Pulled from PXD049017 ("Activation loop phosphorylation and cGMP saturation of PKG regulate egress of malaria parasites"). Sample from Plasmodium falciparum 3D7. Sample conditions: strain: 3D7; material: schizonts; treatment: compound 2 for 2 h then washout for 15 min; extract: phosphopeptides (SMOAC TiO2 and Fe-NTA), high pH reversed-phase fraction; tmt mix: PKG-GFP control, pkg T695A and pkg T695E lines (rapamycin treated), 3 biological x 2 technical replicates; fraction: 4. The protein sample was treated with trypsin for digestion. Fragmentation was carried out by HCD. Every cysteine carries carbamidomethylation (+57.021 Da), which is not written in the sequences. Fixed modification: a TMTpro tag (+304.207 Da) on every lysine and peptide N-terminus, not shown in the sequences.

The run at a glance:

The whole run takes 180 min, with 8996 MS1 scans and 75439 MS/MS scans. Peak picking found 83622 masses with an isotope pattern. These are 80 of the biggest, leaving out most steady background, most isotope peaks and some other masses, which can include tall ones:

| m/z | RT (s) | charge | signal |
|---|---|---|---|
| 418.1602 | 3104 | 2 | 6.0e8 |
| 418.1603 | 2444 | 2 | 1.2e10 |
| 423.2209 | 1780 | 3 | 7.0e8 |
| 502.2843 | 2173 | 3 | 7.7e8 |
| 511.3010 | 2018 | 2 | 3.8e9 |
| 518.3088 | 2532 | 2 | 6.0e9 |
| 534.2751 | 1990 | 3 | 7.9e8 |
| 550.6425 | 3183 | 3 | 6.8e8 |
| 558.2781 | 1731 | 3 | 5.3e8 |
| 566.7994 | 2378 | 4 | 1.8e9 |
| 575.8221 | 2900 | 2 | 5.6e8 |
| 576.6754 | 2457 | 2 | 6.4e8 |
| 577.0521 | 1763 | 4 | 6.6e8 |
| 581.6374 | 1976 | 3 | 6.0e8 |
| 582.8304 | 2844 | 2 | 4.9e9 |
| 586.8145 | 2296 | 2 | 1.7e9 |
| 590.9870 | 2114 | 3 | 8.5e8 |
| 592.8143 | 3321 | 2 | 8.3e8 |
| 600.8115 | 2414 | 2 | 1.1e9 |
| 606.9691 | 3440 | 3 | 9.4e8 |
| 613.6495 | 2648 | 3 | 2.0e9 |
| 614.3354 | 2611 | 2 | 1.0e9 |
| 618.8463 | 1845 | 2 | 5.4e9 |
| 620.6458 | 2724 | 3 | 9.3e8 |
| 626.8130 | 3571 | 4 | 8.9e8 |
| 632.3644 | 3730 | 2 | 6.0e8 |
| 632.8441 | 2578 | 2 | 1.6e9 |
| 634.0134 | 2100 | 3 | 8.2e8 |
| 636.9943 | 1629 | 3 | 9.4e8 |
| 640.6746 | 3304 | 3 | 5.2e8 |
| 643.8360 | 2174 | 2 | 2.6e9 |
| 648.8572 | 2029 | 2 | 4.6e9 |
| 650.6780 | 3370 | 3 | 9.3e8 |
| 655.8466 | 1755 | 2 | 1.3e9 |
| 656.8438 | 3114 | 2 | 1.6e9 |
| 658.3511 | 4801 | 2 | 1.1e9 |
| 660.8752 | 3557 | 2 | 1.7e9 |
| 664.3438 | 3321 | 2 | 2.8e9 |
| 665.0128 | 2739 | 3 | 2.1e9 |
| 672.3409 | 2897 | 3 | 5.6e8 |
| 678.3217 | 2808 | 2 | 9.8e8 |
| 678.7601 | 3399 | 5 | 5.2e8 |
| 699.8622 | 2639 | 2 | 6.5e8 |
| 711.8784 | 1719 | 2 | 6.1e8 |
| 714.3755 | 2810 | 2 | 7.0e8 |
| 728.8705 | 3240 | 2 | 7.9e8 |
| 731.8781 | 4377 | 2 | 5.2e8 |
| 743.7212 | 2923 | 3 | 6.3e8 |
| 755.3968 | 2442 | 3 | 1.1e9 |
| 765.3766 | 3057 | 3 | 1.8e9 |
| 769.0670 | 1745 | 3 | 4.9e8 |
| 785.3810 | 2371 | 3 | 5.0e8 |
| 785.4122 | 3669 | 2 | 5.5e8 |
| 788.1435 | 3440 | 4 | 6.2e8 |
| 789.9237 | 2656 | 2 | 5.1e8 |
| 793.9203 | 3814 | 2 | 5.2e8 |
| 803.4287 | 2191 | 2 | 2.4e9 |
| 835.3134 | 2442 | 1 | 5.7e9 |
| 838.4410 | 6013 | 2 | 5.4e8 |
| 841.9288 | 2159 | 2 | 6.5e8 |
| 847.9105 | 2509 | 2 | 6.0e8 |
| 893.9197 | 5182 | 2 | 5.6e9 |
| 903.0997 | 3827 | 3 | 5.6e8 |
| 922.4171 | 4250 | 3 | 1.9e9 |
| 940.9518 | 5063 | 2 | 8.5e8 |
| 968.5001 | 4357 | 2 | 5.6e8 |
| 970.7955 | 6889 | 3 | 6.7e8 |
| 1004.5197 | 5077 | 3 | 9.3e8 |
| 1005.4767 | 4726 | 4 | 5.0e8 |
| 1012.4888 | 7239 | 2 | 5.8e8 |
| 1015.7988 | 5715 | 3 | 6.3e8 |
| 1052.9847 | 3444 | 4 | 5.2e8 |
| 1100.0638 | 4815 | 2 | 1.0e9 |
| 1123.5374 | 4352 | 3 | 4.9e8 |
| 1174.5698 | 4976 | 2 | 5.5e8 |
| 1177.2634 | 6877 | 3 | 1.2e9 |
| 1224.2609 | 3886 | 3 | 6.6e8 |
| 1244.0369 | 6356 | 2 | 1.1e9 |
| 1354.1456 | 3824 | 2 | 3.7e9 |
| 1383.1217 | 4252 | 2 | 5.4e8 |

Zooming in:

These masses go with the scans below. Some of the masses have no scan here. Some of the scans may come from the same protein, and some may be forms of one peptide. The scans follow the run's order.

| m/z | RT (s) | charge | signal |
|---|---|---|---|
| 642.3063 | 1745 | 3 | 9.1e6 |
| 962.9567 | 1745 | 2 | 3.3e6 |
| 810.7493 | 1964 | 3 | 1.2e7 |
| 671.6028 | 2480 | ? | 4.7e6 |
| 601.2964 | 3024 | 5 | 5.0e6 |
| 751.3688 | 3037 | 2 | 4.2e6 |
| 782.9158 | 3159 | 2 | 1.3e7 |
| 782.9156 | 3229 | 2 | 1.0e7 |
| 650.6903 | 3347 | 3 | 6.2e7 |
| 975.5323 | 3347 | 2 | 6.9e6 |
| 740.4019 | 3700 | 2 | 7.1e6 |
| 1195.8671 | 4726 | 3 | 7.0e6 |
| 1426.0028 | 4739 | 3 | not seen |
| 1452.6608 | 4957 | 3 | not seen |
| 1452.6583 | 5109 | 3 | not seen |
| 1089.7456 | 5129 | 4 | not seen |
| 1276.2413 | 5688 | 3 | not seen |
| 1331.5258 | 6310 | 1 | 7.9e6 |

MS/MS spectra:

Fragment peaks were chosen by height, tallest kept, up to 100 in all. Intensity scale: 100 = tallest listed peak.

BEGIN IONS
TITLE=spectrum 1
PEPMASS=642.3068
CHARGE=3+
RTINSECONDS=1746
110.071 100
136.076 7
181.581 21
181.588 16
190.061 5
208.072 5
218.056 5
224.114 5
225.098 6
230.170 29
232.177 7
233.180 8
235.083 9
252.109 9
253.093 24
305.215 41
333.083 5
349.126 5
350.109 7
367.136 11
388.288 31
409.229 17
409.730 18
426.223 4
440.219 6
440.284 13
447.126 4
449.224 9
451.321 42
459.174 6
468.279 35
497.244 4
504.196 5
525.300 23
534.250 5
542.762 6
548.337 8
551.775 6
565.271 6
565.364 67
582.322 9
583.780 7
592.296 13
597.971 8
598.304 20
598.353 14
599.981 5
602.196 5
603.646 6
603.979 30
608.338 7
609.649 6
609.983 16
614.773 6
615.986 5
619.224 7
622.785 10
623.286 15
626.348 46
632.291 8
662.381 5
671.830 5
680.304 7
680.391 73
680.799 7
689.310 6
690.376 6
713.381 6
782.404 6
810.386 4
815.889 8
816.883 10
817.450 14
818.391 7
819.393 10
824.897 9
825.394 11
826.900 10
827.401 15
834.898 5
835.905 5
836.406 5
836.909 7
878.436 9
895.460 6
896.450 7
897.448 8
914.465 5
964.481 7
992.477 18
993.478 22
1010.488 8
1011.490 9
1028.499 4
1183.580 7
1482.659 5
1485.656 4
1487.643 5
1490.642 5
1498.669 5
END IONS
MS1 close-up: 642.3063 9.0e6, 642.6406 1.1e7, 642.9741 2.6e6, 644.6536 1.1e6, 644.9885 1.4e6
Candidates, best first:
* YGTSS[Phospho]NNHDNK: probable
* YGTS[Phospho]SNNHDNK: outside chance
These differ only in where the modification sits.
Protein: Putative amino acid transporter AAT1 (AAT1, C6KTD0)
Labelled peaks for the first candidate:
| m/z | ion |
|---|---|
| 451.321 | y1 +K |
| 565.364 | y2 +N |
| 680.391 | y3 +D |
| 817.450 | y4 +H |
| 409.229 | y4++ |
| 468.279 | b1 +Y |
| 525.300 | b2 +G |
| 626.348 | b3 +T |
| 713.381 | b4 +S |
| 548.337 | y2-NH3 |
| 662.381 | y3-H2O |
| 914.465 | y5-NH3 |
| 608.338 | b3-H2O |
| 782.404 | b5-H3PO4 |
| 896.450 | b6-H3PO4 |
| 1010.488 | b7-H3PO4 |
| 440.284 | a1 |
| 598.353 | a3 |
| 609.649 | precursor-H3PO4+++ |
| 224.114 | int(NH-CO) |
| 225.098 | int(HD-CO) |
| 252.109 | int(NH) |
| 253.093 | int(HD) |
| 367.136 | int(NHD) |
| 110.071 | immonium H |
| 136.076 | immonium Y |
| 305.215 | whole tag |
| 409.730 | y4++ isotope |
| 897.448 | b6-H3PO4 isotope |
| 1011.490 | b7-H3PO4 isotope |

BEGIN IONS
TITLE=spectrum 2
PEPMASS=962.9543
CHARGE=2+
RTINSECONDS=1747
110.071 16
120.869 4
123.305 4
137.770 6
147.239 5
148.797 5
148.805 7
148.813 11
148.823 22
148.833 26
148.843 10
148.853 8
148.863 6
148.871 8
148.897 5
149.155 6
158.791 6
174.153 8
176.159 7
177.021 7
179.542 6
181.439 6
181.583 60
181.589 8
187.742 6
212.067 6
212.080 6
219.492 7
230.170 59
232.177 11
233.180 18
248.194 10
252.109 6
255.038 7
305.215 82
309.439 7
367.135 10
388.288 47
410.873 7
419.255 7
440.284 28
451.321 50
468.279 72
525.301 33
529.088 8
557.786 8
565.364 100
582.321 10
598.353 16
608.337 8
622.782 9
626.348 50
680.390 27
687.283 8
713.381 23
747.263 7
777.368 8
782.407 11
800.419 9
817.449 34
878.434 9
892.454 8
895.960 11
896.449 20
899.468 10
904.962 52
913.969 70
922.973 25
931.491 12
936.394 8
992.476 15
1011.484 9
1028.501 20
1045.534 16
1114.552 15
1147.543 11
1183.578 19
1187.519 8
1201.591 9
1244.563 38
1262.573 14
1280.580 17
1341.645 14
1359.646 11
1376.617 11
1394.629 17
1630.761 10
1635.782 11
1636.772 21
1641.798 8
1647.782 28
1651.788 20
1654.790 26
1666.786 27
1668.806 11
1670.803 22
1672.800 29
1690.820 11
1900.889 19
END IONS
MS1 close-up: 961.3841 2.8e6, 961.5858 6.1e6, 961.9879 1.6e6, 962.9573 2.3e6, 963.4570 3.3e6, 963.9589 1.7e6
The same neutral mass as scan 1, in a different charge state and at about the same time. Recurring here: that scan's b1, b2, b3, b4, y1, y2, y3 and y4.
Candidates, best first:
* YGTSS[Phospho]NNHDNK: secure
Protein: Putative amino acid transporter AAT1 (AAT1, C6KTD0)
Labelled peaks:
| m/z | ion |
|---|---|
| 451.321 | y1 +K |
| 565.364 | y2 +N |
| 680.390 | y3 +D |
| 817.449 | y4 +H |
| 931.491 | y5 +N |
| 1045.534 | y6 +N |
| 468.279 | b1 +Y |
| 525.301 | b2 +G |
| 626.348 | b3 +T |
| 713.381 | b4 +S |
| 800.419 | y4-NH3 |
| 1028.501 | y6-NH3 |
| 1114.552 | y7-H3PO4 |
| 557.786 | y7-H3PO4++ |
| 1201.591 | y8-H3PO4 |
| 608.337 | b3-H2O |
| 782.407 | b5-H3PO4 |
| 896.449 | b6-H3PO4 |
| 1147.543 | b8-H3PO4 |
| 1262.573 | b9-H3PO4 |
| 1376.617 | b10-H3PO4 |
| 440.284 | a1 |
| 598.353 | a3 |
| 913.969 | precursor-H3PO4++ |
| 367.135 | int(NHD) |
| 110.071 | immonium H |
| 305.215 | whole tag |

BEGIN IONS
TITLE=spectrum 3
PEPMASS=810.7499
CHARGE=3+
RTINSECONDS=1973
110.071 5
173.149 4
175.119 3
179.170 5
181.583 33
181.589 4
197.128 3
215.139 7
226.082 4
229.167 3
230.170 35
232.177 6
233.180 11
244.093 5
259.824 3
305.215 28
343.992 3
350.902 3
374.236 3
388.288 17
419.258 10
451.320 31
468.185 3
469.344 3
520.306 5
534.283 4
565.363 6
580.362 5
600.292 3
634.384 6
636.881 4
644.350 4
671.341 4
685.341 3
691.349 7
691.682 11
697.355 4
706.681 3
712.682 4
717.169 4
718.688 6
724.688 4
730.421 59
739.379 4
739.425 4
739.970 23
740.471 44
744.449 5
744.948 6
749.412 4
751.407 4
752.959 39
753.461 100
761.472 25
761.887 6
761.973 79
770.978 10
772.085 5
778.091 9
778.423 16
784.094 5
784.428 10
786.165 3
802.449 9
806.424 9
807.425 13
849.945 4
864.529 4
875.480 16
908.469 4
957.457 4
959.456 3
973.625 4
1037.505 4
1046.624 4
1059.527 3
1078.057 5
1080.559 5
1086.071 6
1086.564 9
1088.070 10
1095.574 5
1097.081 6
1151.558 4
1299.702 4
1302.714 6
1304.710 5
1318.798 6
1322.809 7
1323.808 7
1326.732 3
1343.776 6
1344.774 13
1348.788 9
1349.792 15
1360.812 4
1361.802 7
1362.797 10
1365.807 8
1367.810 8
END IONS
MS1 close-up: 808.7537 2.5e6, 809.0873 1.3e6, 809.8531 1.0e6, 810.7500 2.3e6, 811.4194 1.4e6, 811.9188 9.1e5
Candidates, best first:
* NTTTGEENKDS[Phospho]NK: probable
Protein: Putative amino acid transporter AAT1 (AAT1, C6KTD0)
Labelled peaks:
| m/z | ion |
|---|---|
| 451.320 | y1 +K |
| 565.363 | y2 +N |
| 761.887 | y7++ |
| 419.258 | b1 +N |
| 520.306 | b2 +T |
| 908.469 | b6 |
| 1037.505 | b7 +E |
| 1151.558 | b8 +N |
| 849.945 | b10++ +KD |
| 634.384 | y3-H3PO4 |
| 749.412 | y4-H3PO4 |
| 778.091 | precursor-H3PO4+++ |
| 305.215 | whole tag |
| 778.423 | precursor-H3PO4+++ isotope |

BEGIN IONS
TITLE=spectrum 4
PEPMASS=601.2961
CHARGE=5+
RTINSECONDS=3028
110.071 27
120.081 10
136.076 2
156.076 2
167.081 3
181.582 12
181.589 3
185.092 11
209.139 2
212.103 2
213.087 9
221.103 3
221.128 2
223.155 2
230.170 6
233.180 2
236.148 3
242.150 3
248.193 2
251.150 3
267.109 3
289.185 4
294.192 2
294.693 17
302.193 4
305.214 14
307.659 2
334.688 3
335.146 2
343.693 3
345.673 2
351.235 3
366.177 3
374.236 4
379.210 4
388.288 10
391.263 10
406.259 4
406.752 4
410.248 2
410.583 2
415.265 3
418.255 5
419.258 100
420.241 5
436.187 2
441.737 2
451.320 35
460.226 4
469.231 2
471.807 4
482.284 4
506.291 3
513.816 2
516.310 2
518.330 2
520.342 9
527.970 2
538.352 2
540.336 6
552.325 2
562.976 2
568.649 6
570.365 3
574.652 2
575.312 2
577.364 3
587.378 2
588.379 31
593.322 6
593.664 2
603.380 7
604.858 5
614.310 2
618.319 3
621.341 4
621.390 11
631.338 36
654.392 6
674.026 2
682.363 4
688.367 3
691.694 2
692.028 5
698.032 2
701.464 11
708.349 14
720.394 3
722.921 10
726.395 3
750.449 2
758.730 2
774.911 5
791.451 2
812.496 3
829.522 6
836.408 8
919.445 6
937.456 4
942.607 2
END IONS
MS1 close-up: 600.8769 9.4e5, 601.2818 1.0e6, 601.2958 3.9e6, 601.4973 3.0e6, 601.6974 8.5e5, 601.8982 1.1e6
Candidates, best first:
* NPDIS[Phospho]NTS[Phospho]QHHVEHIQIHK: uncertain
* NPDIS[Phospho]NT[Phospho]SQHHVEHIQIHK: outside chance
* NPDISNT[Phospho]S[Phospho]QHHVEHIQIHK: outside chance
These differ only in where the modification sits.
Protein: Dual specificity protein phosphatase YVH1 (YVH1, O77334)
Labelled peaks for the first candidate:
| m/z | ion |
|---|---|
| 451.320 | y1 +K |
| 588.379 | y2 +H |
| 294.693 | y2++ |
| 701.464 | y3 +I |
| 351.235 | y3++ |
| 829.522 | y4 +Q |
| 415.265 | y4++ |
| 942.607 | y5 +I |
| 471.807 | y5++ |
| 540.336 | y6++ +H |
| 604.858 | y7++ +E |
| 654.392 | y8++ +V |
| 722.921 | y9++ +H |
| 482.284 | y9+++ |
| 791.451 | y10++ +H |
| 527.970 | y10+++ |
| 419.258 | b1 +N |
| 516.310 | b2 +P |
| 631.338 | b3 +D |
| 570.365 | y2-H2O |
| 812.496 | y4-NH3 |
| 406.752 | y4-NH3++ |
| 614.310 | b3-NH3 |
| 391.263 | a1 |
| 185.092 | int(PD-CO) |
| 213.087 | int(PD) |
| 223.155 | int(HI-CO) |
| 242.150 | int(IQ) |
| 251.150 | int(HI) |
| 267.109 | int(EH) |
| 366.177 | int(HVE) |
| 379.210 | int(HIQ) |
| 110.071 | immonium H |
| 305.214 | whole tag |

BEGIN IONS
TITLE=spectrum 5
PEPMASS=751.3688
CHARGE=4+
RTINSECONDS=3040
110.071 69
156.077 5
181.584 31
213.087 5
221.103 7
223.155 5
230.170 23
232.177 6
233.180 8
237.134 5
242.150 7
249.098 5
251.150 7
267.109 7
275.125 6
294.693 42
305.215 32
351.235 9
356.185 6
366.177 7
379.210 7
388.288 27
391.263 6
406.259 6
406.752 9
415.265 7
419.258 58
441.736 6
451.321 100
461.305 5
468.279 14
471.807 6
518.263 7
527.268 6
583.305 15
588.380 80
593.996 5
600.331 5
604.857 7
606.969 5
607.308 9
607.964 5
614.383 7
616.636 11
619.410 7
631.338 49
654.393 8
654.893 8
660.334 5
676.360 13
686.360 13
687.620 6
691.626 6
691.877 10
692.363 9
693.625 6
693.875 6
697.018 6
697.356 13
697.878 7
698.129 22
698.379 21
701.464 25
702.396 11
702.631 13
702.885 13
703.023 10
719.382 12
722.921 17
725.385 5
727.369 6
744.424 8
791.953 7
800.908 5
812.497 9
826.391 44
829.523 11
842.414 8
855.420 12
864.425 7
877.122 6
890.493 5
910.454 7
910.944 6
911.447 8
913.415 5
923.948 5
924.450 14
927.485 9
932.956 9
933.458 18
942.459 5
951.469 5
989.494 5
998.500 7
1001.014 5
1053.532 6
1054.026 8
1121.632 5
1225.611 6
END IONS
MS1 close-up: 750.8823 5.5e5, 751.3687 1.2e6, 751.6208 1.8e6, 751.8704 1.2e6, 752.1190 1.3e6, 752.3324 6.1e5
Candidates, best first:
* NPDIS[Phospho]NTS[Phospho]QHHVEHIQIHK: uncertain
* NPDIS[Phospho]NT[Phospho]SQHHVEHIQIHK: outside chance
* NPDISNT[Phospho]S[Phospho]QHHVEHIQIHK: outside chance
These differ only in where the modification sits.
Protein: Dual specificity protein phosphatase YVH1 (YVH1, O77334)
Labelled peaks for the first candidate:
| m/z | ion |
|---|---|
| 451.321 | y1 +K |
| 588.380 | y2 +H |
| 294.693 | y2++ |
| 701.464 | y3 +I |
| 351.235 | y3++ |
| 829.523 | y4 +Q |
| 415.265 | y4++ |
| 471.807 | y5++ +I |
| 604.857 | y7++ +EH |
| 654.393 | y8++ +V |
| 722.921 | y9++ +H |
| 419.258 | b1 +N |
| 631.338 | b3 +PD |
| 744.424 | b4 +I |
| 687.620 | b14+++ |
| 812.497 | y4-NH3 |
| 406.752 | y4-NH3++ |
| 927.485 | b6-H3PO4 |
| 913.415 | b13-H3PO4++ |
| 391.263 | a1 |
| 213.087 | int(PD) |
| 223.155 | int(HI-CO) |
| 237.134 | int(HV) |
| 242.150 | int(IQ) |
| 249.098 | int(EH-H2O) |
| 251.150 | int(HI) |
| 267.109 | int(EH) |
| 275.125 | int(HH) |
| 366.177 | int(HVE) |
| 379.210 | int(HIQ) |
| 110.071 | immonium H |
| 305.215 | whole tag |
| 654.893 | y8++ isotope |

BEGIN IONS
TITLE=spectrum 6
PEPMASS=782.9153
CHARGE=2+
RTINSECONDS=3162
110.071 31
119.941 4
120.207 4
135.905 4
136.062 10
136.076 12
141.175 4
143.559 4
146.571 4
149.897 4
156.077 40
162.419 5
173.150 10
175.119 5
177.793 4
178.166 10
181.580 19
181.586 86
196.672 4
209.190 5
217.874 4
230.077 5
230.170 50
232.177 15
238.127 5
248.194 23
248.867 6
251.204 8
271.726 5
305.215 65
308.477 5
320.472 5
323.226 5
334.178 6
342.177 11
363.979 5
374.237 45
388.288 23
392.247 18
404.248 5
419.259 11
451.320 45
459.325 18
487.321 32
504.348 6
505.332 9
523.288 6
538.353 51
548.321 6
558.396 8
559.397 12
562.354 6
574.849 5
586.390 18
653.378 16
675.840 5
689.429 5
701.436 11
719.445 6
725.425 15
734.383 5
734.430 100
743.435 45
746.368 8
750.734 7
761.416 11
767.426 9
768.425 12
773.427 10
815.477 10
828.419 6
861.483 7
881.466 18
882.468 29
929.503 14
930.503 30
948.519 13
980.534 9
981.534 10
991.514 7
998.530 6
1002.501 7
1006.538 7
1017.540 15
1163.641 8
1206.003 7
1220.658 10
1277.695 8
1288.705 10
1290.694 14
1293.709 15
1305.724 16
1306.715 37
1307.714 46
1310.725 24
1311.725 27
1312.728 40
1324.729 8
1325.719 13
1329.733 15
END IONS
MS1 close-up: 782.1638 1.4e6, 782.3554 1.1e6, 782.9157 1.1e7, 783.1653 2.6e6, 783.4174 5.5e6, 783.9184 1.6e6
Candidates, best first:
* S[Phospho]LVNNDSK: probable
Protein: Putative amino acid transporter AAT1 (AAT1, C6KTD0)
Labelled peaks:
| m/z | ion |
|---|---|
| 451.320 | y1 +K |
| 538.353 | y2 +S |
| 653.378 | y3 +D |
| 767.426 | y4 +N |
| 881.466 | y5 +N |
| 980.534 | y6 +V |
| 487.321 | b2-H3PO4 |
| 586.390 | b3-H3PO4 |
| 929.503 | b6-H3PO4 |
| 305.215 | whole tag |
| 981.534 | y6 isotope |

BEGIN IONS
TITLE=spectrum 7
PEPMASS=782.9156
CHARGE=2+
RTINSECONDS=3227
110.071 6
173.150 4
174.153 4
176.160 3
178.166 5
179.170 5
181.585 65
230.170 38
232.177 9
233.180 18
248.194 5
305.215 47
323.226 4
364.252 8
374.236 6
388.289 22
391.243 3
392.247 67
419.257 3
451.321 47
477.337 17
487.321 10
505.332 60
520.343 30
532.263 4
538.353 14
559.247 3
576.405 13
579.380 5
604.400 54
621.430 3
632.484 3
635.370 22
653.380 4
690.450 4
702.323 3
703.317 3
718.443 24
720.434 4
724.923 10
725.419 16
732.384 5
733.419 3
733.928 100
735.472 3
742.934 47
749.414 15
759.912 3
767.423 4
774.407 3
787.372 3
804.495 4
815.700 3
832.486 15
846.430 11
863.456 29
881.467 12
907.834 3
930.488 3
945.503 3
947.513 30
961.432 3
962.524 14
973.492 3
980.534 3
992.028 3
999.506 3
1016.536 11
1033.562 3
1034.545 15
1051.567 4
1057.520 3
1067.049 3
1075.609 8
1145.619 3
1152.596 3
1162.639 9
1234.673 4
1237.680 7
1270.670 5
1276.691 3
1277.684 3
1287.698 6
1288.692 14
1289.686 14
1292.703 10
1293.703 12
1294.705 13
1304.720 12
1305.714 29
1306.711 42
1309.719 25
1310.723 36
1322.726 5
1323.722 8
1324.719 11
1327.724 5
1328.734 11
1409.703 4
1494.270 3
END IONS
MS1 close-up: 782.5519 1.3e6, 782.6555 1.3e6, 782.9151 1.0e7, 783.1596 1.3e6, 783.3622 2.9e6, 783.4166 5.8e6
Candidates, best first:
* SLVNNDS[Phospho]K: secure
Protein: Putative amino acid transporter AAT1 (AAT1, C6KTD0)
Labelled peaks:
| m/z | ion |
|---|---|
| 451.321 | y1 +K |
| 961.432 | y5 |
| 392.247 | b1 +S |
| 505.332 | b2 +L |
| 604.400 | b3 +V |
| 718.443 | b4 +N |
| 832.486 | b5 +N |
| 947.513 | b6 +D |
| 520.343 | y2-H3PO4 |
| 635.370 | y3-H3PO4 |
| 749.414 | y4-H3PO4 |
| 863.456 | y5-H3PO4 |
| 962.524 | y6-H3PO4 |
| 1075.609 | y7-H3PO4 |
| 487.321 | b2-H2O |
| 930.488 | b6-NH3 |
| 1016.536 | b7-H3PO4 |
| 364.252 | a1 |
| 477.337 | a2 |
| 576.405 | a3 |
| 690.450 | a4 |
| 804.495 | a5 |
| 733.928 | precursor-H3PO4++ |
| 774.407 | precursor-NH3++ |
| 305.215 | whole tag |

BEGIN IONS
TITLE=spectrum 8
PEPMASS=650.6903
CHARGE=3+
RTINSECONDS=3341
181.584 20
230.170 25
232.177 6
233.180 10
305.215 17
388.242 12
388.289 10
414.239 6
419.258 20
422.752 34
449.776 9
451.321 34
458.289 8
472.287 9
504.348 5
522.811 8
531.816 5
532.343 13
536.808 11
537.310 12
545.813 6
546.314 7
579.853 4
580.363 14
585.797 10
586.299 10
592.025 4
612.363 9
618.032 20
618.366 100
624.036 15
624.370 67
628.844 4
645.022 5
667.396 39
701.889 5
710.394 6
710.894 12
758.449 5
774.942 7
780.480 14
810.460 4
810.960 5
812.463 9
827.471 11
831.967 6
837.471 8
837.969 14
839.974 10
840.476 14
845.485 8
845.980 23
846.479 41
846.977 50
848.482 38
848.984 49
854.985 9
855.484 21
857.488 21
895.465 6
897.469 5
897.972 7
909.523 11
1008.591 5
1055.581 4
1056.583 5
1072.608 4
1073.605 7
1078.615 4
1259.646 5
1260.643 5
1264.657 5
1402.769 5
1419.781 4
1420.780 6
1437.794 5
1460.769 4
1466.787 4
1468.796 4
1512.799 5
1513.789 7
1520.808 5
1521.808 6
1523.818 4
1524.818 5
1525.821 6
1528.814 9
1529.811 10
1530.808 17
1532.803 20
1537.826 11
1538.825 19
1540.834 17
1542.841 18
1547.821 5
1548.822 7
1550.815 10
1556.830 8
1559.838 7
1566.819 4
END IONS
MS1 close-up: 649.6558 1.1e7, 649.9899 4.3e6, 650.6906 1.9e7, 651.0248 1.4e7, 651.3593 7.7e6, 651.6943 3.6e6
Candidates, best first:
* NLSRS[Phospho]VEISEK: secure
Protein: Dual specificity protein phosphatase YVH1 (YVH1, O77334)
Labelled peaks:
| m/z | ion |
|---|---|
| 451.321 | y1 +K |
| 580.363 | y2 +E |
| 667.396 | y3 +S |
| 780.480 | y4 +I |
| 909.523 | y5 +E |
| 1008.591 | y6 +V |
| 419.258 | b1 +N |
| 532.343 | b2 +L |
| 388.242 | b4++ +SR |
| 585.797 | b7++ +S[Phospho]VE |
| 1513.789 | y10-H2O |
| 758.449 | b4-NH3 |
| 422.752 | b5-H3PO4++ |
| 472.287 | b6-H3PO4++ |
| 1072.608 | b7-H3PO4 |
| 536.808 | b7-H3PO4++ |
| 504.348 | a2 |
| 618.032 | precursor-H3PO4+++ |
| 645.022 | precursor-NH3+++ |
| 305.215 | whole tag |
| 537.310 | b7-H3PO4++ isotope |
| 586.299 | b7++ isotope |

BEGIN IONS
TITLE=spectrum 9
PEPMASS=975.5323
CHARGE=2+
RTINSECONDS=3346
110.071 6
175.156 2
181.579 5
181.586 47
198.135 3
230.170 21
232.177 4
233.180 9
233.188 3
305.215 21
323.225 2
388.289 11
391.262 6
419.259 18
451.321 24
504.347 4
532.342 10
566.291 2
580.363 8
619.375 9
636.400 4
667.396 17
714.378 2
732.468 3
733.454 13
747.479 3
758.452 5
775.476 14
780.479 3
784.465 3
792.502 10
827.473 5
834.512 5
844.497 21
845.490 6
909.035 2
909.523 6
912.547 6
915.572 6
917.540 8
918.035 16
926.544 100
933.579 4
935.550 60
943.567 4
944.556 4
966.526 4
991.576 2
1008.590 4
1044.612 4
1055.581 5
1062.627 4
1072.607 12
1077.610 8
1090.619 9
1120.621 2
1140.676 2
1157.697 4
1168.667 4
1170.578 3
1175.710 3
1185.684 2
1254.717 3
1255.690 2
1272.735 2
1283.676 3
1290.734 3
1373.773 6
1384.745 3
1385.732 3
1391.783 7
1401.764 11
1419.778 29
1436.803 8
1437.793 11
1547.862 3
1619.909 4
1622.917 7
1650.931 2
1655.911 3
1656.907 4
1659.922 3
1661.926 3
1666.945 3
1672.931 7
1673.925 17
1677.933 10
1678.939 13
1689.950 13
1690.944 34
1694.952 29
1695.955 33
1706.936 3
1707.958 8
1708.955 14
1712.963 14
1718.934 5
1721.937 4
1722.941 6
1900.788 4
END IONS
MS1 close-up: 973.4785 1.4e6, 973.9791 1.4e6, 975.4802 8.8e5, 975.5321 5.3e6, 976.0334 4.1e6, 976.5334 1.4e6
Same neutral mass as scan 8, in a different charge state and at about the same time. The peaks in common include that scan's b1, b2, y1, y2, y3, y4, y5 and y6.
Candidates, best first:
* NLSRS[Phospho]VEISEK: secure
Protein: Dual specificity protein phosphatase YVH1 (YVH1, O77334)
Labelled peaks:
| m/z | ion |
|---|---|
| 451.321 | y1 +K |
| 580.363 | y2 +E |
| 667.396 | y3 +S |
| 780.479 | y4 +I |
| 909.523 | y5 +E |
| 1008.590 | y6 +V |
| 419.259 | b1 +N |
| 532.342 | b2 +L |
| 619.375 | b3 +S |
| 775.476 | b4 +R |
| 1170.578 | b7 +S[Phospho]VE |
| 1283.676 | b8 +I |
| 1077.610 | y7-H3PO4 |
| 758.452 | b4-NH3 |
| 844.497 | b5-H3PO4 |
| 943.567 | b6-H3PO4 |
| 1072.607 | b7-H3PO4 |
| 1185.684 | b8-H3PO4 |
| 1272.735 | b9-H3PO4 |
| 1401.764 | b10-H3PO4 |
| 391.262 | a1 |
| 504.347 | a2 |
| 747.479 | a4 |
| 926.544 | precursor-H3PO4++ |
| 966.526 | precursor-H2O++ |
| 305.215 | whole tag |

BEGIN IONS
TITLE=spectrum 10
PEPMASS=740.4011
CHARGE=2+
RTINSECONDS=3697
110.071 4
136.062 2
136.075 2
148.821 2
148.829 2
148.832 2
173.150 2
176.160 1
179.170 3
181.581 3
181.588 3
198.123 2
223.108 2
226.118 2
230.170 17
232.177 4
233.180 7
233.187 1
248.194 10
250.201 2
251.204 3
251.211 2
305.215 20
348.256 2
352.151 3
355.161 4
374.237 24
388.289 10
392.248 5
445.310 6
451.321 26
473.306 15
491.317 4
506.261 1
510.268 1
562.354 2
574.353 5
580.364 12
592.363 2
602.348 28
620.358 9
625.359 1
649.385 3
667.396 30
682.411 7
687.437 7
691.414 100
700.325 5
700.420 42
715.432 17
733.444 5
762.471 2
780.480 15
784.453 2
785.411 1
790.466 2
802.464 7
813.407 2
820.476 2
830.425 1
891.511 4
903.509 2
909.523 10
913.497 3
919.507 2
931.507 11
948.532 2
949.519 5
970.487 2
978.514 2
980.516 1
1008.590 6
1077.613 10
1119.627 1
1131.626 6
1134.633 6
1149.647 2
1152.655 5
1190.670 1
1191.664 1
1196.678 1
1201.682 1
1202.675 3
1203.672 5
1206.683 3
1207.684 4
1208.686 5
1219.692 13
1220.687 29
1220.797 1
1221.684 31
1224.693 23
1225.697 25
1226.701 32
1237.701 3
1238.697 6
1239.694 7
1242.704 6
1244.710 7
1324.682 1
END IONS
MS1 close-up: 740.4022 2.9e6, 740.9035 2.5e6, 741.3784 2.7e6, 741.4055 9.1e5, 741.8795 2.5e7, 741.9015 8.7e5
Compared with scan 8, the neutral mass is about 470.26 Da lighter. Shared peaks include scan 8's y1, y2, y3, y4, y5 and y6.
Candidates, best first:
* S[Phospho]VEISEK: secure
Protein: Dual specificity protein phosphatase YVH1 (YVH1, O77334)
Labelled peaks:
| m/z | ion |
|---|---|
| 451.321 | y1 +K |
| 580.364 | y2 +E |
| 667.396 | y3 +S |
| 780.480 | y4 +I |
| 909.523 | y5 +E |
| 1008.590 | y6 +V |
| 700.325 | b3 +S[Phospho]VE |
| 813.407 | b4 +I |
| 562.354 | y2-H2O |
| 649.385 | y3-H2O |
| 762.471 | y4-H2O |
| 891.511 | y5-H2O |
| 473.306 | b2-H3PO4 |
| 602.348 | b3-H3PO4 |
| 715.432 | b4-H3PO4 |
| 802.464 | b5-H3PO4 |
| 931.507 | b6-H3PO4 |
| 785.411 | a4 |
| 691.414 | precursor-H3PO4++ |
| 305.215 | whole tag |

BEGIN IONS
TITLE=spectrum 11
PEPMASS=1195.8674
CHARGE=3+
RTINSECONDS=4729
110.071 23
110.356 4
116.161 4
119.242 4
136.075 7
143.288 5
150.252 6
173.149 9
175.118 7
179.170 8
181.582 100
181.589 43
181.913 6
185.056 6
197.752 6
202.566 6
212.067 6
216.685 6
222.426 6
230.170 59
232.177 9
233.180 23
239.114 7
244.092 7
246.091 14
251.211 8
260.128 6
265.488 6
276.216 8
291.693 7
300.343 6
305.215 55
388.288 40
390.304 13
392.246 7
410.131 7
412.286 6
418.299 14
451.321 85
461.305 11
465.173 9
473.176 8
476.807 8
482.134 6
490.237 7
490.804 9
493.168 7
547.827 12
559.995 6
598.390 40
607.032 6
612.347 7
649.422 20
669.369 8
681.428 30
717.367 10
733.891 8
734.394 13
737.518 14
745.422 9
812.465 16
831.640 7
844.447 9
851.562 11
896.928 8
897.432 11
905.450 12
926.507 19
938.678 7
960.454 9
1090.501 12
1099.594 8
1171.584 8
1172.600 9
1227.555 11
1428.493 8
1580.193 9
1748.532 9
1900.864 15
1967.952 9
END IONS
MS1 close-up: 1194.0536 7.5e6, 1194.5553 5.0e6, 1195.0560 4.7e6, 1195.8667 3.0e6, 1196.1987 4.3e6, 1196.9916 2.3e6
Candidates, best first:
* KNENENENNDEES[Phospho]DNMNMM[Oxidation]FK isolated at M+1: probable
* KNENENENNDEES[Phospho]DNM[Oxidation]NMMFK isolated at M+1: outside chance
These differ only in where the modification sits.
Protein: Zinc finger protein, putative (PF3D7_1243100, Q8I4Z8)
Labelled peaks for the first candidate:
| m/z | ion |
|---|---|
| 451.321 | y1 +K |
| 598.390 | y2 +F |
| 745.422 | y3 +M[Oxidation] |
| 737.518 | b1 +K |
| 851.562 | b2 +N |
| 490.804 | b3++ +E |
| 547.827 | b4++ +N |
| 612.347 | b5++ +E |
| 669.369 | b6++ +N |
| 733.891 | b7++ +E |
| 905.450 | b10++ +NND |
| 681.428 | y3-CH4SO |
| 812.465 | y4-CH4SO |
| 926.507 | y5-CH4SO |
| 896.928 | b10-NH3++ |
| 305.215 | whole tag |
| 734.394 | b7++ isotope |
| 897.432 | b10-NH3++ isotope |

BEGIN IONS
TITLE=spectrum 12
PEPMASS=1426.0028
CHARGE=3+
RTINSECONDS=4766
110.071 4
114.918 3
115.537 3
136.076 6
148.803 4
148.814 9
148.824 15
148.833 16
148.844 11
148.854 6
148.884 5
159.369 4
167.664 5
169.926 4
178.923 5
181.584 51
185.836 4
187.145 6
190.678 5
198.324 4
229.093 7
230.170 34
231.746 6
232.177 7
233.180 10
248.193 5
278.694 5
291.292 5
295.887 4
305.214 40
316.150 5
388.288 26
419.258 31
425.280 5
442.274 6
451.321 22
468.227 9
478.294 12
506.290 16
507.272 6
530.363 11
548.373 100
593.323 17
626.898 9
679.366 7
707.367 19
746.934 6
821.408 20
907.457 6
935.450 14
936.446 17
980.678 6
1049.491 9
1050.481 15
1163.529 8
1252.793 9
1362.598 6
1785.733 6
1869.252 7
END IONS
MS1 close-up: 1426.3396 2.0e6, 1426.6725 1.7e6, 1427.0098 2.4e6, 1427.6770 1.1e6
Candidates, best first:
* NSSNNNNNNTIVDIS[Phospho]DGDYTNDEEGTNKPK: outside chance
* NSSNNNNNNT[Phospho]IVDISDGDYTNDEEGTNKPK: outside chance
* NSSNNNNNNTIVDISDGDYT[Phospho]NDEEGTNKPK: outside chance
* NSSNNNNNNTIVDISDGDY[Phospho]TNDEEGTNKPK: outside chance
These differ only in where the modification sits.
Protein: Putative amino acid transporter AAT1 (AAT1, C6KTD0)
Labelled peaks for the first candidate:
| m/z | ion |
|---|---|
| 451.321 | y1 +K |
| 548.373 | y2 +P |
| 980.678 | y3 +K |
| 1252.793 | y6 +GTN |
| 626.898 | y6++ |
| 419.258 | b1 +N |
| 506.290 | b2 +S |
| 593.323 | b3 +S |
| 707.367 | b4 +N |
| 821.408 | b5 +N |
| 935.450 | b6 +N |
| 1049.491 | b7 +N |
| 1163.529 | b8 +N |
| 530.363 | y2-H2O |
| 746.934 | y8-H2O++ |
| 478.294 | a2 |
| 679.366 | a4 |
| 907.457 | a6 |
| 229.093 | int(NN) |
| 136.076 | immonium Y |
| 305.214 | whole tag |

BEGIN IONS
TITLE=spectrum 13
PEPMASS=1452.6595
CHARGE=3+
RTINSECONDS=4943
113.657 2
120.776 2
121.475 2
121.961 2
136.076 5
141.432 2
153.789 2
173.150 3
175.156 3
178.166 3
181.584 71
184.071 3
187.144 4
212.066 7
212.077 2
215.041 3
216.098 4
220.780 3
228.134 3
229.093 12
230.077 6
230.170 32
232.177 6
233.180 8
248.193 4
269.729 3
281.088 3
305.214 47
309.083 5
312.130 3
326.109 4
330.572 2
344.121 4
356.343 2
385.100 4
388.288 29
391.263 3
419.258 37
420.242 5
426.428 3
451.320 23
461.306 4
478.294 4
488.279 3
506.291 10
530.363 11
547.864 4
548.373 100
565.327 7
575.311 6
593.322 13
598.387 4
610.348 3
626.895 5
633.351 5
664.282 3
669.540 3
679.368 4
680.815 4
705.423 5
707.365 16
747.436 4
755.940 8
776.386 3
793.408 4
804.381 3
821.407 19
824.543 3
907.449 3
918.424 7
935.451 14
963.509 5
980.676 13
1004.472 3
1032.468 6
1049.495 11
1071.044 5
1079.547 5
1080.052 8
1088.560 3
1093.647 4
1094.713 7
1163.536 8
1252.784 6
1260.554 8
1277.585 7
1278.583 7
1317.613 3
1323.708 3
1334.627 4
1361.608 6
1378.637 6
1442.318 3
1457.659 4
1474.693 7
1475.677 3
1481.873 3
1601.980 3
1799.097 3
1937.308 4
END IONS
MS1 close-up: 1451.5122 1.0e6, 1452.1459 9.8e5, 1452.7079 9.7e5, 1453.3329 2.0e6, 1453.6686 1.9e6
Candidates, best first:
* NSSNNNNNNTIVDIS[Phospho]DGDYT[Phospho]NDEEGTNKPK: favoured
* NSSNNNNNNTIVDIS[Phospho]DGDY[Phospho]TNDEEGTNKPK: outside chance
* NSSNNNNNNTIVDISDGDY[Phospho]T[Phospho]NDEEGTNKPK: outside chance
These differ only in where the modification sits.
Protein: Putative amino acid transporter AAT1 (AAT1, C6KTD0)
Labelled peaks for the first candidate:
| m/z | ion |
|---|---|
| 451.320 | y1 +K |
| 548.373 | y2 +P |
| 980.676 | y3 +K |
| 1094.713 | y4 +N |
| 547.864 | y4++ |
| 598.387 | y5++ +T |
| 1252.784 | y6 +G |
| 626.895 | y6++ |
| 755.940 | y8++ +EE |
| 419.258 | b1 +N |
| 506.291 | b2 +S |
| 593.322 | b3 +S |
| 707.365 | b4 +N |
| 821.407 | b5 +N |
| 935.451 | b6 +N |
| 1049.495 | b7 +N |
| 1163.536 | b8 +N |
| 1277.585 | b9 +N |
| 1378.637 | b10 +T |
| 530.363 | y2-H2O |
| 1079.547 | y14-H3PO4++ |
| 1334.627 | y18-H3PO4++ |
| 488.279 | b2-H2O |
| 575.311 | b3-H2O |
| 804.381 | b5-NH3 |
| 918.424 | b6-NH3 |
| 1032.468 | b7-NH3 |
| 1260.554 | b9-NH3 |
| 1361.608 | b10-NH3 |
| 1474.693 | b11-NH3 |
| 391.263 | a1 |
| 478.294 | a2 |
| 565.327 | a3 |
| 679.368 | a4 |
| 793.408 | a5 |
| 216.098 | int(NT) |
| 229.093 | int(NN) |
| 230.077 | int(ND) |
| 281.088 | int(IS[Phospho]) |
| 705.423 | int(GTNK) |
| 136.076 | immonium Y |
| 305.214 | whole tag |
| 1080.052 | y14-H3PO4++ isotope |
| 1278.583 | b9 isotope |

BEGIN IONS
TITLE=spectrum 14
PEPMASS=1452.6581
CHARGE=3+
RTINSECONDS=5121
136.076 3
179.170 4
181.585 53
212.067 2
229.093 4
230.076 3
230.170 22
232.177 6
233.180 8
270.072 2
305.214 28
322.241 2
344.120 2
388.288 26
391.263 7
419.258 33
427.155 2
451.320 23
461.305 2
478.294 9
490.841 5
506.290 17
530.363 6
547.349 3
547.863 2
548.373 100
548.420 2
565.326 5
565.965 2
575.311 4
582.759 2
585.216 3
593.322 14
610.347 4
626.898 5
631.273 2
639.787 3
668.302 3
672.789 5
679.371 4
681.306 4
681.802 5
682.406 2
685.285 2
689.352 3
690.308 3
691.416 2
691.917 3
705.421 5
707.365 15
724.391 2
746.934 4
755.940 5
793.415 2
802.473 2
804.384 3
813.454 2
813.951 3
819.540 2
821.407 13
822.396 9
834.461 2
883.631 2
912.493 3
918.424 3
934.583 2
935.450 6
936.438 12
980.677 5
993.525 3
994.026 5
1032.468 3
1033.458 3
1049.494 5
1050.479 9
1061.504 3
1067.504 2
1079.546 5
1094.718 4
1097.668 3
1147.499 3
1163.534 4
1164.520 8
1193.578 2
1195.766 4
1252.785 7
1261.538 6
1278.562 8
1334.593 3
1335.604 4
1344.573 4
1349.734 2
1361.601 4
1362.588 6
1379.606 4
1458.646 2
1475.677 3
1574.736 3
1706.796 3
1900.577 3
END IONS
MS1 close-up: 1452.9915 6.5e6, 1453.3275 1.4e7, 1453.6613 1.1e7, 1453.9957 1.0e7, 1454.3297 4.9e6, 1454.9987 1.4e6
Candidates, best first:
* NSSNNNNNNTIVDIS[Phospho]DGDYT[Phospho]NDEEGTNKPK: favoured
* NSSNNNNNNT[Phospho]IVDISDGDYT[Phospho]NDEEGTNKPK: outside chance
These differ only in where the modification sits.
Protein: Putative amino acid transporter AAT1 (AAT1, C6KTD0)
Labelled peaks for the first candidate:
| m/z | ion |
|---|---|
| 451.320 | y1 +K |
| 548.373 | y2 +P |
| 980.677 | y3 +K |
| 490.841 | y3++ |
| 1094.718 | y4 +N |
| 547.863 | y4++ |
| 1195.766 | y5 +T |
| 1252.785 | y6 +G |
| 626.898 | y6++ |
| 691.416 | y7++ +E |
| 755.940 | y8++ +E |
| 813.454 | y9++ +D |
| 419.258 | b1 +N |
| 506.290 | b2 +S |
| 593.322 | b3 +S |
| 707.365 | b4 +N |
| 821.407 | b5 +N |
| 935.450 | b6 +N |
| 1049.494 | b7 +N |
| 1163.534 | b8 +N |
| 530.363 | y2-H2O |
| 746.934 | y8-H2O++ |
| 993.525 | y12-H3PO4++ |
| 1079.546 | y14-H3PO4++ |
| 575.311 | b3-H2O |
| 689.352 | b4-H2O |
| 804.384 | b5-NH3 |
| 918.424 | b6-NH3 |
| 1032.468 | b7-NH3 |
| 1361.601 | b10-NH3 |
| 391.263 | a1 |
| 478.294 | a2 |
| 565.326 | a3 |
| 679.371 | a4 |
| 793.415 | a5 |
| 229.093 | int(NN) |
| 230.076 | int(ND) |
| 547.349 | int(NK) |
| 705.421 | int(GTNK) |
| 136.076 | immonium Y |
| 305.214 | whole tag |
| 691.917 | y7++ isotope |
| 813.951 | y9++ isotope |
| 994.026 | y12-H3PO4++ isotope |

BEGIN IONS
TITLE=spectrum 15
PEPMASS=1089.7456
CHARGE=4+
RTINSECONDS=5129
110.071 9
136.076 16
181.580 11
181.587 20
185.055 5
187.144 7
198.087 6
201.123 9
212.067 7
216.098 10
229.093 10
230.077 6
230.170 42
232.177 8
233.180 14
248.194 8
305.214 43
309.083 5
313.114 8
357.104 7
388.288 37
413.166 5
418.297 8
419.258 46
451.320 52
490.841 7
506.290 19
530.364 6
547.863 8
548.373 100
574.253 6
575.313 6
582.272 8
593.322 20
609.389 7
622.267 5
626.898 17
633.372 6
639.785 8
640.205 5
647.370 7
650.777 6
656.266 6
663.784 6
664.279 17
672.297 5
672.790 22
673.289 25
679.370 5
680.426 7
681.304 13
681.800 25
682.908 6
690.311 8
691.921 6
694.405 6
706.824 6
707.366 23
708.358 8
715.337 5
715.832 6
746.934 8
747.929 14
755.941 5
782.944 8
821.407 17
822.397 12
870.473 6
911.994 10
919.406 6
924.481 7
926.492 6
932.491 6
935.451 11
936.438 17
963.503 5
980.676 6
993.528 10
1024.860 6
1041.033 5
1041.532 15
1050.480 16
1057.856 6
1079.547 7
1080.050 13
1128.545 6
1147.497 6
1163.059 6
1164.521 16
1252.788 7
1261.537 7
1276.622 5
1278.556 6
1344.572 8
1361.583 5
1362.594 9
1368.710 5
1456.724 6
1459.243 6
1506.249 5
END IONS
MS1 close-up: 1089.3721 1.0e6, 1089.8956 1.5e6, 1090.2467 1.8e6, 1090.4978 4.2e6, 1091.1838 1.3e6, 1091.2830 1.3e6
Candidates, best first:
* NSSNNNNNNTIVDIS[Phospho]DGDYT[Phospho]NDEEGTNKPK: favoured
* NSSNNNNNNT[Phospho]IVDISDGDYT[Phospho]NDEEGTNKPK: outside chance
These differ only in where the modification sits.
Protein: Putative amino acid transporter AAT1 (AAT1, C6KTD0)
Labelled peaks for the first candidate:
| m/z | ion |
|---|---|
| 451.320 | y1 +K |
| 548.373 | y2 +P |
| 980.676 | y3 +K |
| 490.841 | y3++ |
| 547.863 | y4++ +N |
| 1252.788 | y6 +GT |
| 626.898 | y6++ |
| 755.941 | y8++ +EE |
| 870.473 | y10++ +ND |
| 1128.545 | y14++ |
| 419.258 | b1 +N |
| 506.290 | b2 +S |
| 593.322 | b3 +S |
| 707.366 | b4 +N |
| 821.407 | b5 +N |
| 935.451 | b6 +N |
| 530.364 | y2-H2O |
| 682.908 | y7-NH3++ |
| 746.934 | y8-H2O++ |
| 911.994 | y11-H3PO4++ |
| 993.528 | y12-H3PO4++ |
| 1079.547 | y14-H3PO4++ |
| 575.313 | b3-H2O |
| 679.370 | a4 |
| 136.076 | immonium Y |
| 305.214 | whole tag |
| 1080.050 | y14-H3PO4++ isotope |

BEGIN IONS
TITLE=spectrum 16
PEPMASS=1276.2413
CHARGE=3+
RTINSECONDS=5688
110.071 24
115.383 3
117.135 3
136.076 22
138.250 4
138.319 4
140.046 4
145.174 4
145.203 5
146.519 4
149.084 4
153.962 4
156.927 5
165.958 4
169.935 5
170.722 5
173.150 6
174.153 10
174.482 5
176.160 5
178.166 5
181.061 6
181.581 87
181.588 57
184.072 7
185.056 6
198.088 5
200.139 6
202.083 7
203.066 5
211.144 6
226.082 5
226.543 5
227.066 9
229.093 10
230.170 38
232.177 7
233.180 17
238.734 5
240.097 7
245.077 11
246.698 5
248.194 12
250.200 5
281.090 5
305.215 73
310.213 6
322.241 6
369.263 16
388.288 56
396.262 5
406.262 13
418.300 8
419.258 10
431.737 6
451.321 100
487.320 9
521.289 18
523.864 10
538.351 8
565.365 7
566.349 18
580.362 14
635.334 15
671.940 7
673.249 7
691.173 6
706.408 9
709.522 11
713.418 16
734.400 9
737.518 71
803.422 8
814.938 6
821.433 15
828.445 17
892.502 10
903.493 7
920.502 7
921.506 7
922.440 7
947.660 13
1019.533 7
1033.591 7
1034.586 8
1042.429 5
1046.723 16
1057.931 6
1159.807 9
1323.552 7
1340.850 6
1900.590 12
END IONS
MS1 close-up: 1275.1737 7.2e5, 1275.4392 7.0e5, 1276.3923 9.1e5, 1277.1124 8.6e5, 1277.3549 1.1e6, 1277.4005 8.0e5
Candidates, best first: not identified

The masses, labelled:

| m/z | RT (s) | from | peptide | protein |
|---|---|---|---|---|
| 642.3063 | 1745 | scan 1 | YGTSS[Phospho]NNHDNK (site uncertain) | AAT1 |
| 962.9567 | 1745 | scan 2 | YGTSS[Phospho]NNHDNK | AAT1 |
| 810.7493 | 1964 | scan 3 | NTTTGEENKDS[Phospho]NK | AAT1 |
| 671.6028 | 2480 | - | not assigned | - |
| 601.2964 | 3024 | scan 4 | NPDIS[Phospho]NTS[Phospho]QHHVEHIQIHK (site uncertain) | YVH1 |
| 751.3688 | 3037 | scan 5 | NPDIS[Phospho]NTS[Phospho]QHHVEHIQIHK (site uncertain) | YVH1 |
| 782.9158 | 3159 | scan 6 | S[Phospho]LVNNDSK | AAT1 |
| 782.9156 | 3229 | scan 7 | SLVNNDS[Phospho]K | AAT1 |
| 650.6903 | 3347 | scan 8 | NLSRS[Phospho]VEISEK | YVH1 |
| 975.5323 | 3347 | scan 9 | NLSRS[Phospho]VEISEK | YVH1 |
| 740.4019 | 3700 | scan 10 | S[Phospho]VEISEK | YVH1 |
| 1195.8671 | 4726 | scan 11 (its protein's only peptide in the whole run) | KNENENENNDEES[Phospho]DNMNMM[Oxidation]FK isolated at M+1 (site uncertain) | Zinc finger protein, putative (Q8I4Z8) (rests on one peptide) |
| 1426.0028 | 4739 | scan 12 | NSSNNNNNNTIVDIS[Phospho]DGDYTNDEEGTNKPK (site uncertain) | AAT1 |
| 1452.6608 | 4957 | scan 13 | NSSNNNNNNTIVDIS[Phospho]DGDYT[Phospho]NDEEGTNKPK (site uncertain) | AAT1 |
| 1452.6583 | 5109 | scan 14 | NSSNNNNNNTIVDIS[Phospho]DGDYT[Phospho]NDEEGTNKPK (site uncertain) | AAT1 |
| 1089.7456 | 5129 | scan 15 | NSSNNNNNNTIVDIS[Phospho]DGDYT[Phospho]NDEEGTNKPK (site uncertain) | AAT1 |
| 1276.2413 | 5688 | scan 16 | not assigned | - |
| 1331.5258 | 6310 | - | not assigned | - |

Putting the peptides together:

- Scans 1, 2, 3, 6, 7, 12, 13, 14 and 15: 4 peptides of Putative amino acid transporter AAT1 (AAT1, C6KTD0). These scans cover residues 5-15, 30-50 and 126-155 of its 606 residues.
- Scans 4, 5, 8, 9 and 10: 3 peptides of Dual specificity protein phosphatase YVH1 (YVH1, O77334). These scans cover residues 214-232 and 254-264 of its 575 residues.